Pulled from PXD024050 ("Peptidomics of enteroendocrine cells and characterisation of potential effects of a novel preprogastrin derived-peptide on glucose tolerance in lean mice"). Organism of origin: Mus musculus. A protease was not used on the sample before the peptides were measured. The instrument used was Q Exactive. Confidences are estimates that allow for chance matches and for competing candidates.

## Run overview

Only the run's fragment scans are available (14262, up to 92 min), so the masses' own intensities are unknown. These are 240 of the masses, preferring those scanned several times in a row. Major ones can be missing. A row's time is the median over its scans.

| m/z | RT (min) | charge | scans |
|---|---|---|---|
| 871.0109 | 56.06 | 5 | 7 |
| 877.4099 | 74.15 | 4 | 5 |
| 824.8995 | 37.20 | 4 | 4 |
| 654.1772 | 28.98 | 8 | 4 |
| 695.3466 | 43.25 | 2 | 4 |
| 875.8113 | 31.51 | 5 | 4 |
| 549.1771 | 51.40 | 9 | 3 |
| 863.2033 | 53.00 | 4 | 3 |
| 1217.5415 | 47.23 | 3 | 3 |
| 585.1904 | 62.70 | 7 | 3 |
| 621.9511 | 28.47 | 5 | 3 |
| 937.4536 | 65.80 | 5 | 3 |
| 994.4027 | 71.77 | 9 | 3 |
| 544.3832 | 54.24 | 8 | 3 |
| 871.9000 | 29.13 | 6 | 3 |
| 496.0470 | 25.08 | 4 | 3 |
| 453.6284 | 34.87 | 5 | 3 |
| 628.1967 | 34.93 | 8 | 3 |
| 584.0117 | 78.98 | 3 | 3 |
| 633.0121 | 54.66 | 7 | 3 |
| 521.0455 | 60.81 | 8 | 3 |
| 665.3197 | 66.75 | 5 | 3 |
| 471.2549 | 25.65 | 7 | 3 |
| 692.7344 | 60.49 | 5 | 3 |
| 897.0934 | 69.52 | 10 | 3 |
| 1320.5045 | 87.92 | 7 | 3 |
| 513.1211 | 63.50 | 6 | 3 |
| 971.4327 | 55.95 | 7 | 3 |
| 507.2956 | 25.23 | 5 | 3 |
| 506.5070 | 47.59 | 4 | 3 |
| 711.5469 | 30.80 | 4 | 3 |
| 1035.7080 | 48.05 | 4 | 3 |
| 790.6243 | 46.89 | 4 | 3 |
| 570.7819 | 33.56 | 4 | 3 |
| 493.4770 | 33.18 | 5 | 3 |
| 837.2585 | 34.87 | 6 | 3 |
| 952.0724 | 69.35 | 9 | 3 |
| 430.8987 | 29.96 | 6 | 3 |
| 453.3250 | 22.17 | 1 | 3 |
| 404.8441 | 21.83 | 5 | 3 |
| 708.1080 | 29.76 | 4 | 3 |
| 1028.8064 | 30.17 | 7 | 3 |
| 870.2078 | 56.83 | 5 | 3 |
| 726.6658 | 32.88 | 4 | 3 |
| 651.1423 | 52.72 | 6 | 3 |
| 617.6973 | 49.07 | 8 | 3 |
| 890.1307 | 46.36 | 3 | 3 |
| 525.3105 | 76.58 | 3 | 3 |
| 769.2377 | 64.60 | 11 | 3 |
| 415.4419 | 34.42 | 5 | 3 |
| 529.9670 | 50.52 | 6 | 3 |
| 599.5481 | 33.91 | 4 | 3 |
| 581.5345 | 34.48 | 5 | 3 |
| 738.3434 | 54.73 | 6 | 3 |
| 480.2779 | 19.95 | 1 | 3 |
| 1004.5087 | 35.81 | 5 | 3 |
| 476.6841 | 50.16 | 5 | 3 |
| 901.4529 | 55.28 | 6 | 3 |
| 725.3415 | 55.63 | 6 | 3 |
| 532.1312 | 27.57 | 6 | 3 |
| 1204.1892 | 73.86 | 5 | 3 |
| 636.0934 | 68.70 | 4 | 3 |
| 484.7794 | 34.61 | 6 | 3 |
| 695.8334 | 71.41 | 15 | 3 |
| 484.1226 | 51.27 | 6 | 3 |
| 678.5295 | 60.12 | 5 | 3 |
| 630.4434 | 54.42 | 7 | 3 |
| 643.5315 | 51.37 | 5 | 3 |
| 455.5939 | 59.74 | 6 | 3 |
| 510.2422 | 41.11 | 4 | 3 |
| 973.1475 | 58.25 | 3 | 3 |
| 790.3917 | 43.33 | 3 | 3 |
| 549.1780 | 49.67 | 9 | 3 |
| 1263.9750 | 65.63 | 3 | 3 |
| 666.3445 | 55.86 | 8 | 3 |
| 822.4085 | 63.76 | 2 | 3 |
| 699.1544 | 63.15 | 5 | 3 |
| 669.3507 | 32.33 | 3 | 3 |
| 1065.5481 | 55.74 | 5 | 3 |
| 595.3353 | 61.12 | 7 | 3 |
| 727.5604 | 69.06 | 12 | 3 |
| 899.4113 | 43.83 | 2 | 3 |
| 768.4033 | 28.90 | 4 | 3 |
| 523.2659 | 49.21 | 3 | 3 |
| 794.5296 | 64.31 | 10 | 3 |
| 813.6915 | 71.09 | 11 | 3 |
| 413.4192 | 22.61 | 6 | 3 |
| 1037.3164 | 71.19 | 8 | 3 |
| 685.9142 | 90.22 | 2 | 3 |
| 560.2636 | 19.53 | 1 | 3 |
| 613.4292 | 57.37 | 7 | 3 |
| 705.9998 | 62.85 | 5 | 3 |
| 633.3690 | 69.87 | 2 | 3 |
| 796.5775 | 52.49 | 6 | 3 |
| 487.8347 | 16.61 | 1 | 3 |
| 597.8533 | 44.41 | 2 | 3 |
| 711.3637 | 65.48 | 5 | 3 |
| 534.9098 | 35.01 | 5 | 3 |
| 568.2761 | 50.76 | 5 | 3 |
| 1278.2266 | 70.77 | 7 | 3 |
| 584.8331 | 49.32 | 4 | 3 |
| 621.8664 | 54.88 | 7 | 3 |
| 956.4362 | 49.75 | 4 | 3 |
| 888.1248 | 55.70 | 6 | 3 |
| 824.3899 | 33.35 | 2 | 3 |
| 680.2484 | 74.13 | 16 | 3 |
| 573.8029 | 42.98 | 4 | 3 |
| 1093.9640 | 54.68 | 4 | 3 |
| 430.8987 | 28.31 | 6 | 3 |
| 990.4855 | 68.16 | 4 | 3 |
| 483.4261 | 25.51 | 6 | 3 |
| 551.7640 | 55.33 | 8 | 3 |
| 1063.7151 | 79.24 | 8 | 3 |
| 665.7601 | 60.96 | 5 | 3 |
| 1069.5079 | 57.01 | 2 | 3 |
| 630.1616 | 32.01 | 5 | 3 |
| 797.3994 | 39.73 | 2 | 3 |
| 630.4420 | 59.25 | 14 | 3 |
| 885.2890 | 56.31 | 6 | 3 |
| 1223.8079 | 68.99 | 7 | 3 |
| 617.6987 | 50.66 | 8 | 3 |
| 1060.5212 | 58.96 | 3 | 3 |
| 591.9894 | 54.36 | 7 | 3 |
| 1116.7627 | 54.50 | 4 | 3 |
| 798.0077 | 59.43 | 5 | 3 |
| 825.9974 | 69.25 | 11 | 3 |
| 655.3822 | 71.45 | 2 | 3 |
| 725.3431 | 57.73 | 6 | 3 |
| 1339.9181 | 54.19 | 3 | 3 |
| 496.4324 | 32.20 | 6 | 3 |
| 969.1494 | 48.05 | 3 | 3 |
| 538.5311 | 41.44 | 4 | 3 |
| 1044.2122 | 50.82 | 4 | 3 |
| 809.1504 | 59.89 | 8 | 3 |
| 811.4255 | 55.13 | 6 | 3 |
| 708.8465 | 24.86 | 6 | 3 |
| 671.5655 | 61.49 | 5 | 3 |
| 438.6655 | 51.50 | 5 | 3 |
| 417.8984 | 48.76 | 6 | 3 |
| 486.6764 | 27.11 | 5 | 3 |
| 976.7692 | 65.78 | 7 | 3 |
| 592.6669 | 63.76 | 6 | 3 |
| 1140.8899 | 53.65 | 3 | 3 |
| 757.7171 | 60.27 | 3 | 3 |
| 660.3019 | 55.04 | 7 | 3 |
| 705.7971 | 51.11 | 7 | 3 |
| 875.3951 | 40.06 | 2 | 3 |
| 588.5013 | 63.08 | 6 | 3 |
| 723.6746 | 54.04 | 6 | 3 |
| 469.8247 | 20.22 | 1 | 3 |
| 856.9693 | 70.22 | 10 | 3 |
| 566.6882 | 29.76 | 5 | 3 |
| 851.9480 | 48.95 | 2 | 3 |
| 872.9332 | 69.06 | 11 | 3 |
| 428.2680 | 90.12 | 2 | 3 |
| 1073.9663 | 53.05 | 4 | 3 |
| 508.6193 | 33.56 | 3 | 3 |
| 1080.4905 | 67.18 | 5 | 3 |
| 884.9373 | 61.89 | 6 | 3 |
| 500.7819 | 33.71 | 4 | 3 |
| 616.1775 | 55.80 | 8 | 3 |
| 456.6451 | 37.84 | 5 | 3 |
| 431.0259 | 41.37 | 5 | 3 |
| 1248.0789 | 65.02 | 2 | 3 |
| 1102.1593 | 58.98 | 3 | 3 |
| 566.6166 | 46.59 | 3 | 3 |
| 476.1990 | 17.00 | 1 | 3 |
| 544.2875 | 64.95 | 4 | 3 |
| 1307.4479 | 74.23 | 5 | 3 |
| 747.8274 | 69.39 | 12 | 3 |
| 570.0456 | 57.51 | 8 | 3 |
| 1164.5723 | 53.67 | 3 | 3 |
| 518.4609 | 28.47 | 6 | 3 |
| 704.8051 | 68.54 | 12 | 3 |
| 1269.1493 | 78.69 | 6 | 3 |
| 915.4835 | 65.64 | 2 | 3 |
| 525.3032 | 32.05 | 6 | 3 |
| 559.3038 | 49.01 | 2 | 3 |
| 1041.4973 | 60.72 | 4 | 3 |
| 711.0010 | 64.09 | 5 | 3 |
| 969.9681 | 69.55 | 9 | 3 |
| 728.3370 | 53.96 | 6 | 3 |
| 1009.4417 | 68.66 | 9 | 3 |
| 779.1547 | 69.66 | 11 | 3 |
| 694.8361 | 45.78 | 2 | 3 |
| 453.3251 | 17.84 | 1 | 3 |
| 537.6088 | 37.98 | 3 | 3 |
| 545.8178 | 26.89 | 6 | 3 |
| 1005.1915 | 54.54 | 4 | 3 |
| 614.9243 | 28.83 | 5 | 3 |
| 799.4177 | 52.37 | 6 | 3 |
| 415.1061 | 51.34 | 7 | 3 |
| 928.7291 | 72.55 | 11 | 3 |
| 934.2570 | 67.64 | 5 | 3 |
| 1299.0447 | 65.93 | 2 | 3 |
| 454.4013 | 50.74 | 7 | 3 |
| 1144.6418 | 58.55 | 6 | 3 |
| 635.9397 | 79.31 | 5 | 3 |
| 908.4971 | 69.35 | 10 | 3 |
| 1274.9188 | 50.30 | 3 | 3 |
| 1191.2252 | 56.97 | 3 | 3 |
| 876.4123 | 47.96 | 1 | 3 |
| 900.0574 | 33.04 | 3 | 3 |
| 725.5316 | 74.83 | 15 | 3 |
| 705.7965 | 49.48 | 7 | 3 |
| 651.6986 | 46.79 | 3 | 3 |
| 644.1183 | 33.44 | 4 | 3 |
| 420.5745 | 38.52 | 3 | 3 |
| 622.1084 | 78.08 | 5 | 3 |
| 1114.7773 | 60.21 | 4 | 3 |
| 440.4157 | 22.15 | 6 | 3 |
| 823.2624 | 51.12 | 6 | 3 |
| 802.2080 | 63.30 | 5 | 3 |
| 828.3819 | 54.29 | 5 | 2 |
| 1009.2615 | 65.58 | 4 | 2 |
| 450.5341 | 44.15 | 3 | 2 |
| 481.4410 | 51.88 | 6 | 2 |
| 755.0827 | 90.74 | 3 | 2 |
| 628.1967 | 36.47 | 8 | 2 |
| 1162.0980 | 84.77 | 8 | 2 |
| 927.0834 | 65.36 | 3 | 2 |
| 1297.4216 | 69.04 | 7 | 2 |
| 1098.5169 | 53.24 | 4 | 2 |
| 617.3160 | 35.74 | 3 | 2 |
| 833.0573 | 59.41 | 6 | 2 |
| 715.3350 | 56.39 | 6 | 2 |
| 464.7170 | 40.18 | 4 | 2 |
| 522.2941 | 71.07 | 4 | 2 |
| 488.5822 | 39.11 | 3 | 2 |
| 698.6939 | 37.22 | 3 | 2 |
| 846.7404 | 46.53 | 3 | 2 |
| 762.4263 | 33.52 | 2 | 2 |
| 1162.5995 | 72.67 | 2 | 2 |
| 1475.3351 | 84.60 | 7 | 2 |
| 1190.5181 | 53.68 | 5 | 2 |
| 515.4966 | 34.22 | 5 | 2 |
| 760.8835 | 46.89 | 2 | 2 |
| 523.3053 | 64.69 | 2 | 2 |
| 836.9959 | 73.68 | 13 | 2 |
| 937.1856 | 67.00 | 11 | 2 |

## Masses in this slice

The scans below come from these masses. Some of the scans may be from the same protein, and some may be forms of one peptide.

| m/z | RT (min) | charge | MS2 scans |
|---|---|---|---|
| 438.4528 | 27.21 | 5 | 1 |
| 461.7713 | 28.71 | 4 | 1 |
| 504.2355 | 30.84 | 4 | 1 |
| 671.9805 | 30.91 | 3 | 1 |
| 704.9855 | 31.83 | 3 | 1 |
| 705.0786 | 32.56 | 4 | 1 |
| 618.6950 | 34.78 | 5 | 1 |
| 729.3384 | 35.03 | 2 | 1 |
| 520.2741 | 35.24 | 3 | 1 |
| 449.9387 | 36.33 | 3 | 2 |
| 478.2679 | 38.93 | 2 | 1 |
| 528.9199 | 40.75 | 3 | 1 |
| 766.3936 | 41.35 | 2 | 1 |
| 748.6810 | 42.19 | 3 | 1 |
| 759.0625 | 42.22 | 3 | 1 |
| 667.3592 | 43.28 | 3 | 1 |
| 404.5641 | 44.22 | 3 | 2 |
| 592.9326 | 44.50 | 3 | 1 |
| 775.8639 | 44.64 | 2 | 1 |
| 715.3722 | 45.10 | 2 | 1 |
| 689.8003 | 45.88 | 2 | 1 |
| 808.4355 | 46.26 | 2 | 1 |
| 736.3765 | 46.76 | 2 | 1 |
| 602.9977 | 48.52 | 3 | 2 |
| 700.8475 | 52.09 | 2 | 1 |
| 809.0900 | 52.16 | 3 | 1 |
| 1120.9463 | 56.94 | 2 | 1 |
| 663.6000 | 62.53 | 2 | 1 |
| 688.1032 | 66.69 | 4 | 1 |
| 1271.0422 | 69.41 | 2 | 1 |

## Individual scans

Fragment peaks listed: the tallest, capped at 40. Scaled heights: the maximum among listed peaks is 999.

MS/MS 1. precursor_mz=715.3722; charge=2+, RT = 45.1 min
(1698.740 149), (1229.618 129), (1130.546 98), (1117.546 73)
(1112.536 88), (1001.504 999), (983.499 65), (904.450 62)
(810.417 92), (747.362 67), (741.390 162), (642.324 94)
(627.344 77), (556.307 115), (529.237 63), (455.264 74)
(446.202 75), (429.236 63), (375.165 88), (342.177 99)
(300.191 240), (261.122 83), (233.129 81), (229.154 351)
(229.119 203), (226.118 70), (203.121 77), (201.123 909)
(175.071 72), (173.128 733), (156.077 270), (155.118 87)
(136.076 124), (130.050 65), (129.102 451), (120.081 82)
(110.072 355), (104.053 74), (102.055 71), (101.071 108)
Proposed peptide: TVVEPYNATLSVH
Confidence: 99%
Source protein: Tubulin beta-4B chain (Tubb4b, P68372) (or a close relative)
Marked peaks: y9 (1001.504), b2 (201.123), a2 (173.128), immonium H (110.072), y1 (156.077), b3 (300.191), int(VE) (229.119), y7 (741.390), y11 (1229.618), immonium Y (136.076), y5 (556.307), y3 (342.177), y10 (1130.546), y10-H2O (1112.536), int(PYN) (375.165), int(PY) (261.122), int(PY-CO) (233.129), y6 (627.344), int(PYNA) (446.202), y4 (455.264), immonium E (102.055), y9-H2O (983.499), b4 (429.236), y8 (904.450)

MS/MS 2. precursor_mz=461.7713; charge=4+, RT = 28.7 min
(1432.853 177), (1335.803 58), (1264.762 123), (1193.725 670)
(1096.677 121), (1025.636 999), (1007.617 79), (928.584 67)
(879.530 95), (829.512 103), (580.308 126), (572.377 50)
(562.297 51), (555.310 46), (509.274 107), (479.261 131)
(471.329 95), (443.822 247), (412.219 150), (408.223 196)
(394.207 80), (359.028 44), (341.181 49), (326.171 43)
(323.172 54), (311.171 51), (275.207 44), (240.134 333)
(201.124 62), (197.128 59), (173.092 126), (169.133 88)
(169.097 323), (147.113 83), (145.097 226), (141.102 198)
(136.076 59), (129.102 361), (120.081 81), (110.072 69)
Proposed peptide: TAPAAPAAPAPVEKTPVKK
Confidence: 99%
Source protein: Histone H1.3 (H1-3, P43277)
Marked peaks: y9 (1025.636), y11 (1193.725), y1-H2O (129.102), int(APA) (240.134), int(AP) (169.097), a2 (145.097), int(AP-CO) (141.102), int(PAAPA) (408.223), y14 (1432.853), b5 (412.219), int(PAAPAA) (479.261), b2 (173.092), b7 (580.308), y12 (1264.762), y10 (1096.677), b6 (509.274), y7 (829.512), y4 (471.329), int(PV-CO) (169.133), y1 (147.113), b5-H2O (394.207), y9-H2O (1007.617), y8 (928.584), int(PV) (197.128), y13 (1335.803), b4-H2O (323.172), int(APAA) (311.171), b7-H2O (562.297), y5 (572.377), b4 (341.181), int(PVEKT) (555.310), y2 (275.207), int(PVE) (326.171)

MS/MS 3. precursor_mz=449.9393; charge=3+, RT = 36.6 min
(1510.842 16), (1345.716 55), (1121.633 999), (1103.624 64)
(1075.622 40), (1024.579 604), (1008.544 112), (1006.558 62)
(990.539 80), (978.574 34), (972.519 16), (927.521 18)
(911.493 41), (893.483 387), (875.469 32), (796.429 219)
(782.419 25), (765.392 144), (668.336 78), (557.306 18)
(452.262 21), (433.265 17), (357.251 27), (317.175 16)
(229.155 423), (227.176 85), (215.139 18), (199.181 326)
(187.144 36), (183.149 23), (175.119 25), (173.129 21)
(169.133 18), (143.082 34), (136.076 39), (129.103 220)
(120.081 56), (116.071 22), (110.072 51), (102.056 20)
Proposed peptide: ILPPTRPTDKPL
Confidence: 90%
Source protein: Elongation factor 1-alpha 1 (Eef1a1, P10126) (or a close relative)
Marked peaks: y10 (1121.633), y9 (1024.579), y2 (229.155), a2 (199.181), b2 (227.176), int(PTRPTD) (668.336), y10-H2O (1103.624), y3 (357.251), int(PPTR) (452.262), y8 (927.521)

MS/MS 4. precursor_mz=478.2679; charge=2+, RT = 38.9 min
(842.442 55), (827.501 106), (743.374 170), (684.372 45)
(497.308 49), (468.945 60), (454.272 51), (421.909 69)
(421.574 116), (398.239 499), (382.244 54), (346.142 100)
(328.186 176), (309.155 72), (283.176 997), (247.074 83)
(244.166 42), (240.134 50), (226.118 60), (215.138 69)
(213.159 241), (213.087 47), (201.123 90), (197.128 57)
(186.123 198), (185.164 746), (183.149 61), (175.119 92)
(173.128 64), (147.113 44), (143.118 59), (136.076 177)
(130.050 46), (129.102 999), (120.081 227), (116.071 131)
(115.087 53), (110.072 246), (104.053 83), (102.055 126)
Proposed peptide: IVDMVPGKP
Confidence: 99%
Source protein: Elongation factor 1-alpha 1 (Eef1a1, P10126)
Marked peaks: y3-H2O (283.176), a2 (185.164), y4 (398.239), b2 (213.159), b3 (328.186), y7 (743.374), y1 (116.071), int(VDM) (346.142), immonium M (104.053), y8 (842.442), int(VPGK) (382.244), y5 (497.308), y2 (244.166)

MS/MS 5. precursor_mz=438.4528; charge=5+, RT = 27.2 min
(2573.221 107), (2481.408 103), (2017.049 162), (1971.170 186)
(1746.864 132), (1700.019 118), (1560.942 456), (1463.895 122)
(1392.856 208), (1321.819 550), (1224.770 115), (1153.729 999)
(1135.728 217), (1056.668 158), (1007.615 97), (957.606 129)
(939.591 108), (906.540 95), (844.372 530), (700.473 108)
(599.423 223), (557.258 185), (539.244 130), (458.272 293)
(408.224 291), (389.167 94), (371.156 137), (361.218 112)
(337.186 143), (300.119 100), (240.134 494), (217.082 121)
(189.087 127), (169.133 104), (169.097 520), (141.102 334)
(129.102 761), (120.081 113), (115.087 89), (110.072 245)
Proposed peptide: SETAPAAPAAPAPVEKTPVKKK
Confidence: 99%
Source protein: Histone H1.3 (H1-3, P43277)
Marked peaks: y10 (1153.729), y1-H2O (129.102), y12 (1321.819), int(AP) (169.097), int(APA) (240.134), y15 (1560.942), int(AP-CO) (141.102), int(PAAPA) (408.224), y5 (599.423), y10-H2O (1135.728), y13 (1392.856), b6 (557.258), y9 (1056.668), int(PAAP) (337.186), b4-H2O (371.156), b6-H2O (539.244), y8 (957.606), a2 (189.087), y14 (1463.895), b2 (217.082), y11 (1224.770), y8-H2O (939.591), y6 (700.473), b3-H2O (300.119), b4 (389.167)

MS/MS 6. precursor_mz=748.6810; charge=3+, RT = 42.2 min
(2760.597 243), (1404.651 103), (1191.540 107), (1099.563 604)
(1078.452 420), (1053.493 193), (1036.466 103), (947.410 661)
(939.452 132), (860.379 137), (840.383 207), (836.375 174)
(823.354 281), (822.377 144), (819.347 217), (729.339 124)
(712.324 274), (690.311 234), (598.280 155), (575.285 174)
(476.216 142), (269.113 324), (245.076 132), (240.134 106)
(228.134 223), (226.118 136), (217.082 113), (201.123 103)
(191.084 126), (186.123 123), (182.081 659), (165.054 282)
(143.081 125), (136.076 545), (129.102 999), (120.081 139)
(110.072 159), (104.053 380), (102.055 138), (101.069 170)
Proposed peptide: SMKEVDEQMLNVQNKNSSY
Confidence: 99%
Source protein: Tubulin beta-4B chain (Tubb4b, P68372) (or a close relative)
Marked peaks: b8 (947.410), y1 (182.081), immonium Y (136.076), b9 (1078.452), immonium M (104.053), y2 (269.113), y7-NH3 (823.354), y6 (712.324), b6 (690.311), int(LN) (228.134), b7 (819.347), y7 (840.383), y9 (1053.493), b5 (575.285), y5 (598.280), y7-H2O (822.377), b4 (476.216), immonium E (102.055), int(DE) (245.076), y8 (939.452), a2 (191.084), int(DE-CO) (217.082), b10 (1191.540), b12 (1404.651), y9-NH3 (1036.466)

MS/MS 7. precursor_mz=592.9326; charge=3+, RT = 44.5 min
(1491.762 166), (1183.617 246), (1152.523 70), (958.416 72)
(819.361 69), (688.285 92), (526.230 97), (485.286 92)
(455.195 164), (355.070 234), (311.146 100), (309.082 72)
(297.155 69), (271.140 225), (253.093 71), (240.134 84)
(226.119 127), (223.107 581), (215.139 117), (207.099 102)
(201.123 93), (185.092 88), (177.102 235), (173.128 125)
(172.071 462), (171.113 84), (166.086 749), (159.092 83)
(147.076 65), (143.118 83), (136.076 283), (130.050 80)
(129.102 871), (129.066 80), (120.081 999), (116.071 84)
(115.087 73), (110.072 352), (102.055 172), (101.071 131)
Proposed peptide: GNVAGDSKNDPPMEAAGF
Confidence: 90%
Source protein: Elongation factor 1-alpha 1 (Eef1a1, P10126)
Marked peaks: immonium F (120.081), y1 (166.086), y2 (223.107), b2 (172.071), b3 (271.140), immonium E (102.055), int(PPME) (455.195), int(AG-CO) (101.071), int(PPMEA) (526.230), int(VA) (171.113), int(VA-CO) (143.118), int(AG) (129.066), b10 (958.416), b12 (1152.523), y8 (819.361)

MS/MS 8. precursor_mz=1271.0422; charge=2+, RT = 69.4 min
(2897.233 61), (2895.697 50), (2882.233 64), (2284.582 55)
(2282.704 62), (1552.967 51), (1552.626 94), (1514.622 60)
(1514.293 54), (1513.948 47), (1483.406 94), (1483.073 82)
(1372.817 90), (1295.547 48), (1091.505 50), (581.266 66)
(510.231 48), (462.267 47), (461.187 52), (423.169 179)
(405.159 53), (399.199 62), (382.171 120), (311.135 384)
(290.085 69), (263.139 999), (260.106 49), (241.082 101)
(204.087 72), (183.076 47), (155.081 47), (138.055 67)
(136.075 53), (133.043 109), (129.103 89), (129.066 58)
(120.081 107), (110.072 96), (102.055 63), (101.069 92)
Proposed peptide: not identified

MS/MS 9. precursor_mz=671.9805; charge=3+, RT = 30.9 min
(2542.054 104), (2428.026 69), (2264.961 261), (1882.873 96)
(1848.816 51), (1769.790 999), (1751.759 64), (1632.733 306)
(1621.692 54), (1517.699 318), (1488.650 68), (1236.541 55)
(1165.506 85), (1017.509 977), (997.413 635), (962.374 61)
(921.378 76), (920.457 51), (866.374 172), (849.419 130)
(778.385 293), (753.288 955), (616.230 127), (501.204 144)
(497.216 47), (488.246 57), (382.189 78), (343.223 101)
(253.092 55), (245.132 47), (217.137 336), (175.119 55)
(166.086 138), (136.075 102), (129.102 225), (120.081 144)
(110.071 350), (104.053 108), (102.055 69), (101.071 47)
Proposed peptide: MLHDNRDDPAAPRQSGSF
Confidence: 99%
Source protein: PDZ and LIM domain protein 3 (Pdlim3, O70209)
Marked peaks: y16 (1769.790), y10 (1017.509), b8 (997.413), immonium H (110.071), a2 (217.137), y14 (1517.699), y15 (1632.733), y7 (778.385), int(DNRD) (501.204), immonium F (120.081), y1 (166.086), y8 (849.419), immonium M (104.053), y17 (1882.873), b10 (1165.506), b3 (382.189), int(HD) (253.092), b11 (1236.541), y9 (920.457), b4 (497.216), immonium Q (101.071), b2 (245.132)

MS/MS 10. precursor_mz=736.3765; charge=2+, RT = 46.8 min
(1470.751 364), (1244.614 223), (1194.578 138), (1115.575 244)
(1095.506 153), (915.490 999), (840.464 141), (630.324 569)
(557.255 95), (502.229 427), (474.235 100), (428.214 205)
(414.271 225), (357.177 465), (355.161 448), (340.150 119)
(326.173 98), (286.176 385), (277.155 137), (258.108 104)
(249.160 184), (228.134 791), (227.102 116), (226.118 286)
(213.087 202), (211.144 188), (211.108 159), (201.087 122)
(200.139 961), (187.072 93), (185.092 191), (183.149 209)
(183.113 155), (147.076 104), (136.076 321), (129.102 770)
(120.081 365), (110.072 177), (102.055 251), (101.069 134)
Proposed peptide: NLEAEPQEFKPIG
Confidence: 99%
Source protein: PDZ and LIM domain protein 3 (Pdlim3, O70209)
Marked peaks: y8 (915.490), a2 (200.139), b2 (228.134), int(PQEFK) (630.324), b3 (357.177), int(EPQ) (355.161), int(PQEF) (502.229), y3 (286.176), immonium F (120.081), int(PQ) (226.118), immonium E (102.055), y10 (1115.575), y4 (414.271), y11 (1244.614), int(PI-CO) (183.149), b4 (428.214), int(PI) (211.144), b2-NH3 (211.108), int(EA) (201.087), b3-NH3 (340.150), int(EP) (227.102), int(QE) (258.108), b5 (557.255)

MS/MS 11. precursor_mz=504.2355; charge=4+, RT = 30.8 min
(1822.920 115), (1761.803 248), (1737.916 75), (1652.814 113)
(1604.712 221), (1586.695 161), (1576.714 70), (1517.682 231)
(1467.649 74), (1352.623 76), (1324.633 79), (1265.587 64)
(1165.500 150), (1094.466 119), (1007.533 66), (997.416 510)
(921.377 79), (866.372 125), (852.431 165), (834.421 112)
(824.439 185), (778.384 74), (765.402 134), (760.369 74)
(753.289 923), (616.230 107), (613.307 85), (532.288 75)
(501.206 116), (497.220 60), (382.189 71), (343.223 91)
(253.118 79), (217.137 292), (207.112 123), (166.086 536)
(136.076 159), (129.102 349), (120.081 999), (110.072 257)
The same neutral mass as scan 9, in a different charge state and at about the same time. Recurring here: scan 9's b3, b4, b8, b10, y1 and y7.
Proposed peptide: MLHDNRDDPAAPRQSGSF
Confidence: 90%
Source protein: PDZ and LIM domain protein 3 (Pdlim3, O70209)
Marked peaks: immonium F (120.081), y1 (166.086), b8 (997.416), a2 (217.137), immonium H (110.072), b16 (1761.803), b10 (1165.500), b9 (1094.466), int(DNRD) (501.206), int(PRQSGS) (613.307), y2 (253.118), y7 (778.384), y7-H2O (760.369), b3 (382.189), b4 (497.220)

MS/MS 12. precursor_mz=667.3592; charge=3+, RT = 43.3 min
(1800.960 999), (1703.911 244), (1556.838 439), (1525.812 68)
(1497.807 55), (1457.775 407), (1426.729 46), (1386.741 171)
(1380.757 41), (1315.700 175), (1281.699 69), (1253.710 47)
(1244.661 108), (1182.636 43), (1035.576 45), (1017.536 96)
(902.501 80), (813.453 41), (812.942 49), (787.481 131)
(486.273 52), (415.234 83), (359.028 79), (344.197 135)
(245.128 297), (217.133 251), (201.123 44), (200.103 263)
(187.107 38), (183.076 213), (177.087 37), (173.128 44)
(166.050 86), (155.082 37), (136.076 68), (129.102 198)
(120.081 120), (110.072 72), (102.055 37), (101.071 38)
Proposed peptide: AQPFVAAANIDDKRQVVSA
Confidence: 99%
Source protein: PDZ and LIM domain protein 3 (Pdlim3, O70209)
Marked peaks: y17 (1800.960), y15 (1556.838), y14 (1457.775), int(PF) (245.128), b2 (200.103), int(PF-CO) (217.133), y16 (1703.911), b2-NH3 (183.076), y12 (1315.700), y13 (1386.741), int(PFV) (344.197), y7 (787.481), immonium F (120.081), y11 (1244.661), y9 (1017.536), int(PFVA) (415.234), y8 (902.501), int(PFVAA) (486.273), int(VS) (187.107), immonium Q (101.071), y2 (177.087)

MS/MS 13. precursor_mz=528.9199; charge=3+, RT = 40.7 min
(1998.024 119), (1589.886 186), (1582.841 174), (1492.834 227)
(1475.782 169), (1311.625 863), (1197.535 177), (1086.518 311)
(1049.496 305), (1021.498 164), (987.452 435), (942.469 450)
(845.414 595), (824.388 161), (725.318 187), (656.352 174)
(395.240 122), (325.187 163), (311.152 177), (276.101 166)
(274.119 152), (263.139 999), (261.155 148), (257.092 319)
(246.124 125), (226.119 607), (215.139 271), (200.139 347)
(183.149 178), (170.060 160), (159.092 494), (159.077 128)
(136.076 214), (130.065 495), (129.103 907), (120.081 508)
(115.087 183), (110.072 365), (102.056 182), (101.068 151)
Proposed peptide: WSPQVSEDGKAHPF
Confidence: 90%
Source protein: PDZ and LIM domain protein 3 (Pdlim3, O70209)
Marked peaks: y2 (263.139), y12 (1311.625), immonium F (120.081), immonium W (159.092), y9 (987.452), immonium H (110.072), y10 (1086.518), immonium E (102.056), y6 (656.352), int(PQV) (325.187), b2 (274.119), a2 (246.124)

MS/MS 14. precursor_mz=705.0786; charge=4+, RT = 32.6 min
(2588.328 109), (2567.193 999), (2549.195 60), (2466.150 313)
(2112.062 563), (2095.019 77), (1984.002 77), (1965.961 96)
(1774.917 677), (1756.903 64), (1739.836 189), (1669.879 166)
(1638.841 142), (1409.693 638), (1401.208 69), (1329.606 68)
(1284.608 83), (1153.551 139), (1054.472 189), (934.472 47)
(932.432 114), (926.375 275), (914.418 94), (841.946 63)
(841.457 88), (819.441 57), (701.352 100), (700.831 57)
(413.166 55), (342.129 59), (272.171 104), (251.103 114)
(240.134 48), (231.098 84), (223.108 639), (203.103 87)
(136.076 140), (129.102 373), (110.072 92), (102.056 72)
Proposed peptide: SYTC(+57.02)EATHKTSTSPIVKSFNRNEC(+57.02)
Confidence: 90%
Source protein: Immunoglobulin kappa constant (Igkc, P01837)
Marked peaks: y22 (2567.193), a2 (223.108), y21 (2466.150), y7 (926.375), y15 (1739.836), y8 (1054.472), immonium Y (136.076), y9 (1153.551), b2 (251.103), immonium H (110.072), immonium E (102.056), y22-H2O (2549.195), y16++ (934.472)

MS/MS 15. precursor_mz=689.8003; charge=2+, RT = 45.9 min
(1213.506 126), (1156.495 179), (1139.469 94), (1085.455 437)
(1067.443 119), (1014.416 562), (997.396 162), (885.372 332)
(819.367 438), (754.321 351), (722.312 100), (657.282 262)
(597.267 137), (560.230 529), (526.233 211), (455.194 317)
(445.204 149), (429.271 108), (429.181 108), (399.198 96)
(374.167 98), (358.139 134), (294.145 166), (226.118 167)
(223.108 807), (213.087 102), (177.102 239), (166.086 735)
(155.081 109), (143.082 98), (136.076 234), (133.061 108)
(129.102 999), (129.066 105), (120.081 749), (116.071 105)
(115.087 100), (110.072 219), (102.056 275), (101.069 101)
Against scan 7, this peptide measures about 398.19 Da lighter. Recurring here: that scan's y1, y2 and y8. Moved by the same mass: that scan's b10 to 560.230 (b5 here).
Proposed peptide: DSKNDPPMEAAGF
Confidence: 99%
Source protein: Elongation factor 1-alpha 1 (Eef1a1, P10126)
Marked peaks: y2 (223.108), immonium F (120.081), y1 (166.086), b9 (1014.416), b5 (560.230), y8 (819.367), b10 (1085.455), b8 (885.372), int(PPME) (455.194), immonium E (102.056), b6 (657.282), int(PPMEA) (526.233), b11 (1156.495), y3 (294.145), b9-NH3 (997.396), b4 (445.204), int(PPMEAA) (597.267), b12 (1213.506), b10-H2O (1067.443), int(PMEA) (429.181), int(AG) (129.066), int(DP) (213.087), y7 (722.312), int(AA-CO) (115.087), int(AA) (143.082), b11-NH3 (1139.469)

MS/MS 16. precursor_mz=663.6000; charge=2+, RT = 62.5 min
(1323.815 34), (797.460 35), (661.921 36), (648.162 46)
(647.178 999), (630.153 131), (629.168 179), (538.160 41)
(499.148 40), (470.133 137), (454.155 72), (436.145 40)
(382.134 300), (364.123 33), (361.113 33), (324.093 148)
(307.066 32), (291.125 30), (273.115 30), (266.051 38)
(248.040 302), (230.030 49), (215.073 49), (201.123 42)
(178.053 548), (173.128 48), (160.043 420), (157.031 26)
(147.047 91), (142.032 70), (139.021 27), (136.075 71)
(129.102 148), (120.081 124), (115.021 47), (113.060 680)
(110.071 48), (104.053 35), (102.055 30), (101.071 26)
Proposed peptide: no confident match

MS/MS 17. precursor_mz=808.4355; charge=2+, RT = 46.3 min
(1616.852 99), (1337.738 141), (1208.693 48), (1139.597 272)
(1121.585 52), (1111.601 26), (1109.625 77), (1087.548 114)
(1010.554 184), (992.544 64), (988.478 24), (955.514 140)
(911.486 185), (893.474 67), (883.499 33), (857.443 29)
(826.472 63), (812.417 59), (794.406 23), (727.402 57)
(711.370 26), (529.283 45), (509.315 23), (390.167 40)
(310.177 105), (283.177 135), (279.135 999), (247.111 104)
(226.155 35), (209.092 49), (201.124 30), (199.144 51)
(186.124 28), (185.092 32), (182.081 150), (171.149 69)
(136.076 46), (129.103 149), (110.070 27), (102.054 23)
Proposed peptide: VVPSPKVSDTVVEPY
Confidence: 90%
Source protein: Tubulin beta-4B chain (Tubb4b, P68372) (or a close relative)
Marked peaks: y2 (279.135), b10 (1010.554), y1 (182.081), b13 (1337.738), b11 (1109.625), a2 (171.149), b10-H2O (992.544), b2 (199.144), b12 (1208.693), immonium Y (136.076), y3-H2O (390.167), int(PK) (226.155), int(PS) (185.092), int(TV) (201.124), immonium E (102.054)

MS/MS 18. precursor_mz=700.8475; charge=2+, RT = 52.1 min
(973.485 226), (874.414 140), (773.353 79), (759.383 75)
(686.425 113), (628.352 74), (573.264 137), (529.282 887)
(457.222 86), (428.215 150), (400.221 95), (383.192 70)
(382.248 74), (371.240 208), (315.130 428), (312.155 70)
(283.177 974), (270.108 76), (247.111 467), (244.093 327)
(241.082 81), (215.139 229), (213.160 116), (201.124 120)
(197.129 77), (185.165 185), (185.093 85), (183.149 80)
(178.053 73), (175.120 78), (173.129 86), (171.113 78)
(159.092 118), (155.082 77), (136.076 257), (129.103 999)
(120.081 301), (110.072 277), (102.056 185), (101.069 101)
Proposed peptide: GDAAIVDMVPGKPM
Confidence: 99%
Source protein: Elongation factor 1-alpha 1 (Eef1a1, P10126)
Marked peaks: int(PGK) (283.177), y5 (529.282), y2 (247.111), b4 (315.130), b3 (244.093), y9 (973.485), b5 (428.215), y8 (874.414), a5 (400.221), b8 (773.353), y7 (759.383), int(VPGK) (382.248), y6 (628.352)

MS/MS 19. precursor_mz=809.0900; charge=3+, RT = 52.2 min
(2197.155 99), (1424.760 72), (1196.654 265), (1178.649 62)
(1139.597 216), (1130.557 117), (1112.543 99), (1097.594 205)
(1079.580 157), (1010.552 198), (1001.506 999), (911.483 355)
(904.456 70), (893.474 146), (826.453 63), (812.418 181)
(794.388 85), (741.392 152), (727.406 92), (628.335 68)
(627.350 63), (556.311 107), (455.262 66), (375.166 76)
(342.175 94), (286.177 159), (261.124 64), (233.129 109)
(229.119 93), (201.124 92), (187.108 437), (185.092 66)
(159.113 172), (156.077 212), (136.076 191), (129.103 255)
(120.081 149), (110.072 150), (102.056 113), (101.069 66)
Compared with scan 1, the neutral mass is about 995.52 Da heavier. The peaks in common include that scan's y3, y4, y5, y6, y7, y8, y9 and y10. Shifted by that mass: that scan's b2 to 1196.654 (b12 here), b4 to 1424.760 (b14 here).
Proposed peptide: SVVPSPKVSDTVVEPYNATLSVH
Confidence: 99%
Source protein: Tubulin beta-4B chain (Tubb4b, P68372) (or a close relative)
Marked peaks: y9 (1001.506), b2 (187.108), b12 (1196.654), y1 (156.077), b11 (1097.594), immonium Y (136.076), a2 (159.113), b3 (286.177), b11-H2O (1079.580), y7 (741.392), immonium H (110.072), y10 (1130.557), immonium E (102.056), int(PY-CO) (233.129), y5 (556.311), y10-H2O (1112.543), y3 (342.175), int(VE) (229.119), int(TV) (201.124), int(PYN) (375.166), b14 (1424.760), y8 (904.456), int(PKVSDT) (628.335), y4 (455.262), int(PS) (185.092), int(PY) (261.124), y6 (627.350), b12-H2O (1178.649)

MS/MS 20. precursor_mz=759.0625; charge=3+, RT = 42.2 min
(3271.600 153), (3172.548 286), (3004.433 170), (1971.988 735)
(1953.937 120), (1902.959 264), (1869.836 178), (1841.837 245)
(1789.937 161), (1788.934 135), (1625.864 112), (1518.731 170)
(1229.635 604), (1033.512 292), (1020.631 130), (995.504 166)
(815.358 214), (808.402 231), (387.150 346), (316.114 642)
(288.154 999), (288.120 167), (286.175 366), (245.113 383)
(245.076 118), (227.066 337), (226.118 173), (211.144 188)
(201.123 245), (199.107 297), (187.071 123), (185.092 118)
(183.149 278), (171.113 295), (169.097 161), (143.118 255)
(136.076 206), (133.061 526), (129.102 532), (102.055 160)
Proposed peptide: VAAANIDDKRQVVSASYNSPIG
Confidence: 60%
Next best: something else (confidence 40%)
Source protein: PDZ and LIM domain protein 3 (Pdlim3, O70209), if the peptide is right
Marked peaks: b19-H2O (1971.988), y3 (286.175), b2 (171.113), b18 (1902.959), a2 (143.118), immonium Y (136.076), b19++ (995.504), b17 M+1 (1789.937), b17 (1788.934), b16 (1625.864)

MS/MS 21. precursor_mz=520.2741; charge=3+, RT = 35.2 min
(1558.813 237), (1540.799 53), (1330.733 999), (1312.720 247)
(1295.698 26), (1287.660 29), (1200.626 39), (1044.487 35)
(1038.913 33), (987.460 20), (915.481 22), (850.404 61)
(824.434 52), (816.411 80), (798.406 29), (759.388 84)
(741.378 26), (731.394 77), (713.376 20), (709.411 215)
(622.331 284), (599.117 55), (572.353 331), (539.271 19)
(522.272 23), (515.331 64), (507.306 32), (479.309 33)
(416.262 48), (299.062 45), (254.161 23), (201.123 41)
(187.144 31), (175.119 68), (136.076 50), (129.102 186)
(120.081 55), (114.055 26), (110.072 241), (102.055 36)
Proposed peptide: (+42.01)-ADPRGPVDHGVQIR
Confidence: 99%
Source protein: Cingulin (Cgn, P59242)
Marked peaks: y12 (1330.733), y5 (572.353), int(PRGPVD) (622.331), y12-H2O (1312.720), immonium H (110.072), precursor (1558.813), y6 (709.411), y1 (175.119), y4 (515.331), b8 (850.404), y7 (824.434), y3 (416.262), b10 (1044.487), int(PRGPV) (507.306), b1 (114.055), int(PR) (254.161), b9 (987.460)

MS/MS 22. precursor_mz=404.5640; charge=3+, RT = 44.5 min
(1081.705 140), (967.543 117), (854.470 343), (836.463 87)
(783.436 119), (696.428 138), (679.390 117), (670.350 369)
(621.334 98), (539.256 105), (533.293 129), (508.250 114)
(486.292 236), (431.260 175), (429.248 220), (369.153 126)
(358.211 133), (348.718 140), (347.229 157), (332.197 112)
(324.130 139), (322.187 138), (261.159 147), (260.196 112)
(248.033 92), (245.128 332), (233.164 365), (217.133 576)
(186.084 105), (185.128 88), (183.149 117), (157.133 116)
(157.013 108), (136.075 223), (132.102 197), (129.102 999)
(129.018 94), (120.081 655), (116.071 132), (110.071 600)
Proposed peptide: PFIAIHADSKL
Confidence: 99%
Source protein: Pancreatic alpha-amylase 2a5 (Amy2a5, P00688)
Marked peaks: immonium F (120.081), immonium H (110.071), a2 (217.133), y6 (670.350), int(FI-CO) (233.164), y8 (854.470), b2 (245.128), b4 (429.248), y1 (132.102), y3 (347.229), int(FI) (261.159), int(HAD) (324.130), int(AIH) (322.187), b3 (358.211), y5 (533.293), y7 (783.436), b6 (679.390), int(IA-CO) (157.133), y2 (260.196), int(FIA) (332.197), int(IA) (185.128), y8-H2O (836.463)

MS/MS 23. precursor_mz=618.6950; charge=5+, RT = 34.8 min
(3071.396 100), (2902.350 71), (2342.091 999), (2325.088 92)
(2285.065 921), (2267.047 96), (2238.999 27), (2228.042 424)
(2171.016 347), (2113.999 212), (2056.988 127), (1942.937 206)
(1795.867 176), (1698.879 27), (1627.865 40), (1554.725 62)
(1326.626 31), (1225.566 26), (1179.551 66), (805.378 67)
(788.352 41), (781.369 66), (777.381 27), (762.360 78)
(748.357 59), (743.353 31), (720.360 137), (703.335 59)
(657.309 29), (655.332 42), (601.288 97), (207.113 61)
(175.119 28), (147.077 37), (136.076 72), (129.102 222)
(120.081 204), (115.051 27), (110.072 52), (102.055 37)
Proposed peptide: NMNQNLKQDTEYDIFYIPNFQKYY
Confidence: 30%
Next best: something else (confidence 70%)
Source protein: Vomeronasal 2, receptor 75 (Vmn2r75, G5E8Z7), if the peptide is right
Marked peaks: b19 (2342.091), b18 (2228.042), immonium F (120.081), y4 (601.288), b19-NH3 (2325.088), immonium Y (136.076), y18-NH3++ (1179.551), y5 (748.357), immonium E (102.055)

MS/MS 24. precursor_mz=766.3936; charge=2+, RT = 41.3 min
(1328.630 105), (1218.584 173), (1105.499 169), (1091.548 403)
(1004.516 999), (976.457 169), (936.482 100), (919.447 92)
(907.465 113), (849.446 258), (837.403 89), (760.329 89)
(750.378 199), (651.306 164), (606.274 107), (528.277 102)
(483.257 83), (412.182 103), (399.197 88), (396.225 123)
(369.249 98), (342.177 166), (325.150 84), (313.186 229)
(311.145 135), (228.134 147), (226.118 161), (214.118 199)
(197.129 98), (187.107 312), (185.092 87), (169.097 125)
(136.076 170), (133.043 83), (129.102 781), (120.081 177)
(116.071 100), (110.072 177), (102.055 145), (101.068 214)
Proposed peptide: GGVQVSPPNENVVVH
Confidence: 90%
Source protein: Pancreatic alpha-amylase 2a5 (Amy2a5, P00688)
Marked peaks: y9 (1004.516), y10 (1091.548), int(NVV) (313.186), b3 (214.118), immonium H (110.072), b4 (342.177), int(PPNENV) (651.306), immonium E (102.055), y8 (907.465), b6 (528.277), b4-NH3 (325.150)

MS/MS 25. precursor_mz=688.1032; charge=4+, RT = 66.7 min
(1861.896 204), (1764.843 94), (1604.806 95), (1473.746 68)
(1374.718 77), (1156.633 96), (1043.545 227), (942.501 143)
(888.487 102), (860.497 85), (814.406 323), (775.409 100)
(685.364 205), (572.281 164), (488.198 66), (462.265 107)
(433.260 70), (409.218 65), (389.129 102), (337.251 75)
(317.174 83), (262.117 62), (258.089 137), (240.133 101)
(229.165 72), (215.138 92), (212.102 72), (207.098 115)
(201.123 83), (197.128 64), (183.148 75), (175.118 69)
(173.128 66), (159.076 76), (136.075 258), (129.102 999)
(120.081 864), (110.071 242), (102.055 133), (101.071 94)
Proposed peptide: FNEKKQIPC(+57.02)MVSMLTKELYFSR
Confidence: 99%
Source protein: Caspase-7 (Casp7, P97864)
Marked peaks: immonium F (120.081), y6 (814.406), immonium Y (136.075), y8 (1043.545), y5 (685.364), y15 (1861.896), y4 (572.281), y7 (942.501), int(PC(+57.02)) (258.089), immonium E (102.055), b7 (888.487), int(PC(+57.02)M) (389.129), b6 (775.409), y9 (1156.633), y13 (1604.806), y14 (1764.843), immonium Q (101.071), int(LT) (215.138), a7 (860.497), y1 (175.118), int(PC(+57.02)MV) (488.198), y3 (409.218), int(LT-H2O) (197.128), b2 (262.117)

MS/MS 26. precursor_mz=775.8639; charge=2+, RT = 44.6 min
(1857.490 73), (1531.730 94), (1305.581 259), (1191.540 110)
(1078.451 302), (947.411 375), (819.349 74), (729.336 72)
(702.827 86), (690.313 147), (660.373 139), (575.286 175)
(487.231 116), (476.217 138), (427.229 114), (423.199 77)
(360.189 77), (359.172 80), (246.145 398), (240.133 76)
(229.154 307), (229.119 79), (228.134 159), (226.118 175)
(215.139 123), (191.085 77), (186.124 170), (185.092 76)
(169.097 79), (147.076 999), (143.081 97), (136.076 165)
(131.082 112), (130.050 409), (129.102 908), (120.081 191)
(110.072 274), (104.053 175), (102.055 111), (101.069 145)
Compared with scan 6, the neutral mass is about 693.31 Da lighter. Recurring here: that scan's b4, b5, b6, b7, b8, b9 and b10. Shifted by that mass: that scan's y7 to 147.076 (y1 here), y8 to 246.145 (y2 here), y9 to 360.189 (y3 here).
Proposed peptide: SMKEVDEQMLNVQ
Confidence: 99%
Source protein: Tubulin beta-4B chain (Tubb4b, P68372) (or a close relative)
Marked peaks: y1 (147.076), y1-NH3 (130.050), y2 (246.145), b8 (947.411), b9 (1078.451), b11 (1305.581), immonium M (104.053), b5 (575.286), y2-H2O (228.134), b6 (690.313), b4 (476.217), int(QMLN) (487.231), immonium E (102.055), b10 (1191.540), b12++ (702.827), int(MLN) (359.172), y2-NH3 (229.119), a2 (191.085), y3 (360.189), b7 (819.349)

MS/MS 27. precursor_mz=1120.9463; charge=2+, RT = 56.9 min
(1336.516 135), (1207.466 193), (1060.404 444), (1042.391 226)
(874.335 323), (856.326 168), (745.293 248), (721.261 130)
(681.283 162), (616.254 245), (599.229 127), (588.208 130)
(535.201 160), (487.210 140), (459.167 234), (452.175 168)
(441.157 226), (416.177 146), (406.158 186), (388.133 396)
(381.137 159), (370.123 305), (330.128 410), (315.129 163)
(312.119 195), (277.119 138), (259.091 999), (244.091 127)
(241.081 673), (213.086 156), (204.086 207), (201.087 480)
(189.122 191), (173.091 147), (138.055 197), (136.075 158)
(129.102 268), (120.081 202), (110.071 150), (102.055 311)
Proposed peptide: QDATAEEEGEFEEEAEEEVA
Confidence: 99%
Source protein: Tubulin beta-4B chain (Tubb4b, P68372)
Marked peaks: b10 (1060.404), int(AEE) (330.128), int(EEE) (388.133), b8 (874.335), immonium E (102.055), int(EEE-H2O) (370.123), b7 (745.293), b6 (616.254), int(AEEE) (459.167), b10-H2O (1042.391), immonium F (120.081), int(AEE-H2O) (312.119), b11 (1207.466), y2 (189.122), int(EFE) (406.158), b8-H2O (856.326), b3 (315.129), int(EFEE) (535.201), b4 (416.177), b5 (487.210), b12 (1336.516), b2 (244.091), b6-NH3 (599.229)

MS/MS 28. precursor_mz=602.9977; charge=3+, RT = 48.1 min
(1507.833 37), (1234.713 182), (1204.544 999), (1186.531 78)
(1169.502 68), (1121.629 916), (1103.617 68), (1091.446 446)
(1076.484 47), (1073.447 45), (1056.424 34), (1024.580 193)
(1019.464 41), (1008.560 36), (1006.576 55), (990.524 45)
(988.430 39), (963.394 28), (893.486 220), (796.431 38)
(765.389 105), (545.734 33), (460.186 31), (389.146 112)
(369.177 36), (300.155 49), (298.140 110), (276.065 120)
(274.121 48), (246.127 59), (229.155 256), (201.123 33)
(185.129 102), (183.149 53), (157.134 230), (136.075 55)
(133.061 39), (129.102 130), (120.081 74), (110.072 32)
Against scan 3, the neutral mass is about 459.18 Da heavier. The peaks in common include scan 3's y2, y9 and y10.
Proposed peptide: ALDC(+57.02)ILPPTRPTDKPL
Confidence: 90%
Source protein: Elongation factor 1-alpha 1 (Eef1a1, P10126)
Marked peaks: y10 (1121.629), y2 (229.155), a2 (157.134), y9 (1024.580), y11 (1234.713), int(DC(+57.02)) (276.065), int(LDC(+57.02)) (389.146), b7-H2O (765.389), b2 (185.129), y10-H2O (1103.617), int(C(+57.02)I-CO) (246.127), y9-H2O (1006.576), b3 (300.155), int(C(+57.02)I) (274.121), y13 (1507.833), b4 (460.186)

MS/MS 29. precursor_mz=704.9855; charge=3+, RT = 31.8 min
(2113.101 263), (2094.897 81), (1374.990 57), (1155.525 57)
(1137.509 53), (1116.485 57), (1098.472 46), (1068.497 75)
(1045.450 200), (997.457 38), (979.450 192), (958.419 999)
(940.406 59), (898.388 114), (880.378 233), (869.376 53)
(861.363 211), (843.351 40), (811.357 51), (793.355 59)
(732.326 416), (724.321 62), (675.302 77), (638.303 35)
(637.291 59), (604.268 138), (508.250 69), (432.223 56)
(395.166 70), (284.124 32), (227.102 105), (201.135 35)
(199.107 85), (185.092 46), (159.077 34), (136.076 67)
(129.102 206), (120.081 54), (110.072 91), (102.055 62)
Proposed peptide: ADAHLESSSVASPEGAGDRGEA
Confidence: 99%
Source protein: Torsin-1A-interacting protein 2 (Tor1aip2, Q8BYU6)
Marked peaks: y10 (958.419), y8 (732.326), b9-H2O (880.378), y9 (861.363), y11 (1045.450), b10-H2O (979.450), y6 (604.268), b9 (898.388), int(PE) (227.102), immonium H (110.072), int(PE-CO) (199.107), y7 (675.302), b11 (1068.497), b4 (395.166), b5 (508.250), immonium E (102.055), b7 (724.321), y10-H2O (940.406), b6 (637.291), b12 (1155.525), y12 (1116.485), y4 (432.223), b12-H2O (1137.509), b8 (811.357), int(SP) (185.092), y12-H2O (1098.472), y9-H2O (843.351), b10 (997.457), a2 (159.077), int(PEG) (284.124)

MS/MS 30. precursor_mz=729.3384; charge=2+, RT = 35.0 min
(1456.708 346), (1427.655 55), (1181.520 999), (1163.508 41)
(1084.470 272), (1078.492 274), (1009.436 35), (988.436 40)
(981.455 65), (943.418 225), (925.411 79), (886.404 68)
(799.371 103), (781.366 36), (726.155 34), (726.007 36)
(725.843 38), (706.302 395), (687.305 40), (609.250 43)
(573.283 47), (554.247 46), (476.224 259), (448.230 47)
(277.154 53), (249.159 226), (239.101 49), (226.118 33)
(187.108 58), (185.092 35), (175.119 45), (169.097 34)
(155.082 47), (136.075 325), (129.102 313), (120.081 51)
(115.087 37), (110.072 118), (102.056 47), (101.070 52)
Proposed peptide: YIPPSGHPPESGYG
Confidence: 90%
Source protein: Lipoma-preferred partner homolog (Lpp, Q8BFW7)
Marked peaks: y12 (1181.520), y7 (706.302), immonium Y (136.075), y11 (1084.470), int(PPSGH) (476.224), a2 (249.159), immonium H (110.072), b2 (277.154), y2 (239.101), immonium E (102.056), y6 (609.250), y12-H2O (1163.508), int(PS) (185.092)

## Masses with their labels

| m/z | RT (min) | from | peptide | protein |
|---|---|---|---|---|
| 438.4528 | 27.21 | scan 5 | SETAPAAPAAPAPVEKTPVKKK | H1-3 |
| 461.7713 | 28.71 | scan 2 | TAPAAPAAPAPVEKTPVKK | H1-3 |
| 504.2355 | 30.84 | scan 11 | MLHDNRDDPAAPRQSGSF | Pdlim3 |
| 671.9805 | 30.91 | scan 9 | MLHDNRDDPAAPRQSGSF | Pdlim3 |
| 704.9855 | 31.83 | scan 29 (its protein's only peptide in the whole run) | ADAHLESSSVASPEGAGDRGEA | Tor1aip2 (rests on one peptide) |
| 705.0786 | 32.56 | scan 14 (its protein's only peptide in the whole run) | SYTC(+57.02)EATHKTSTSPIVKSFNRNEC(+57.02) | Igkc (rests on one peptide) |
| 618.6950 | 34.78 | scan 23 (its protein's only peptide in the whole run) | NMNQNLKQDTEYDIFYIPNFQKYY (only a guess) | Vmn2r75, if the peptide is right (rests on one peptide) |
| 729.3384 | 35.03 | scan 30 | YIPPSGHPPESGYG | Lpp |
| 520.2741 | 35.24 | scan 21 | (+42.01)-ADPRGPVDHGVQIR | Cgn |
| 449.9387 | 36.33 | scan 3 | ILPPTRPTDKPL | Eef1a1 (or a close relative) |
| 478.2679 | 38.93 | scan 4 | IVDMVPGKP | Eef1a1 |
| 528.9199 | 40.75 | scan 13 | WSPQVSEDGKAHPF | Pdlim3 |
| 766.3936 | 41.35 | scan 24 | GGVQVSPPNENVVVH | Amy2a5 |
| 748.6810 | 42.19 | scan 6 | SMKEVDEQMLNVQNKNSSY | Tubb4b (or a close relative) |
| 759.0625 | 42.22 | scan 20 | VAAANIDDKRQVVSASYNSPIG (uncertain) | Pdlim3, if the peptide is right |
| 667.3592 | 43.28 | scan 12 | AQPFVAAANIDDKRQVVSA | Pdlim3 |
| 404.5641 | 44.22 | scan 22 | PFIAIHADSKL | Amy2a5 |
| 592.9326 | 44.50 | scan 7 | GNVAGDSKNDPPMEAAGF | Eef1a1 |
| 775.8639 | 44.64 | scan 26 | SMKEVDEQMLNVQ | Tubb4b (or a close relative) |
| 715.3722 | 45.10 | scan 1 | TVVEPYNATLSVH | Tubb4b (or a close relative) |
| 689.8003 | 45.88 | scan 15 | DSKNDPPMEAAGF | Eef1a1 |
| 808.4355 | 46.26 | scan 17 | VVPSPKVSDTVVEPY | Tubb4b (or a close relative) |
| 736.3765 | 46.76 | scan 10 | NLEAEPQEFKPIG | Pdlim3 |
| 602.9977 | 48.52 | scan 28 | ALDC(+57.02)ILPPTRPTDKPL | Eef1a1 |
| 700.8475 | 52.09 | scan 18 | GDAAIVDMVPGKPM | Eef1a1 |
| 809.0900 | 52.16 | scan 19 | SVVPSPKVSDTVVEPYNATLSVH | Tubb4b (or a close relative) |
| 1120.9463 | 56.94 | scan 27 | QDATAEEEGEFEEEAEEEVA | Tubb4b |
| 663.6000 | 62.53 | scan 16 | unknown | - |
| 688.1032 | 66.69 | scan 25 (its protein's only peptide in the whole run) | FNEKKQIPC(+57.02)MVSMLTKELYFSR | Casp7 (rests on one peptide) |
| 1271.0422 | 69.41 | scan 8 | unknown | - |

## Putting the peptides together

- Scans 1, 6, 17, 19, 26 and 27: 6 peptides of Tubulin beta-4B chain (Tubb4b, P68372). These scans cover residues 168-190, 322-340 and 426-445 of its 445 residues. 5 of the peptides could also come from a close relative.
- Scans 2 and 5: 2 peptides of Histone H1.3 (H1-3, P43277). These scans cover residues 2-23 of its 221 residues.
- Scans 3, 4, 7, 15, 18 and 28: 6 peptides of Elongation factor 1-alpha 1 (Eef1a1, P10126). These scans cover residues 231-246, 323-340 and 397-410 of its 462 residues. 1 of the peptides could also come from a close relative.
- Scans 9, 10, 11, 12 and 13: 4 peptides of PDZ and LIM domain protein 3 (Pdlim3, O70209). These scans cover residues 88-101, 104-116, 123-141 and 188-205 of its 316 residues. Scan 20 may belong here too.
- Scans 22 and 24: 2 peptides of Pancreatic alpha-amylase 2a5 (Amy2a5, P00688). These scans cover residues 53-67 and 498-508 of its 508 residues.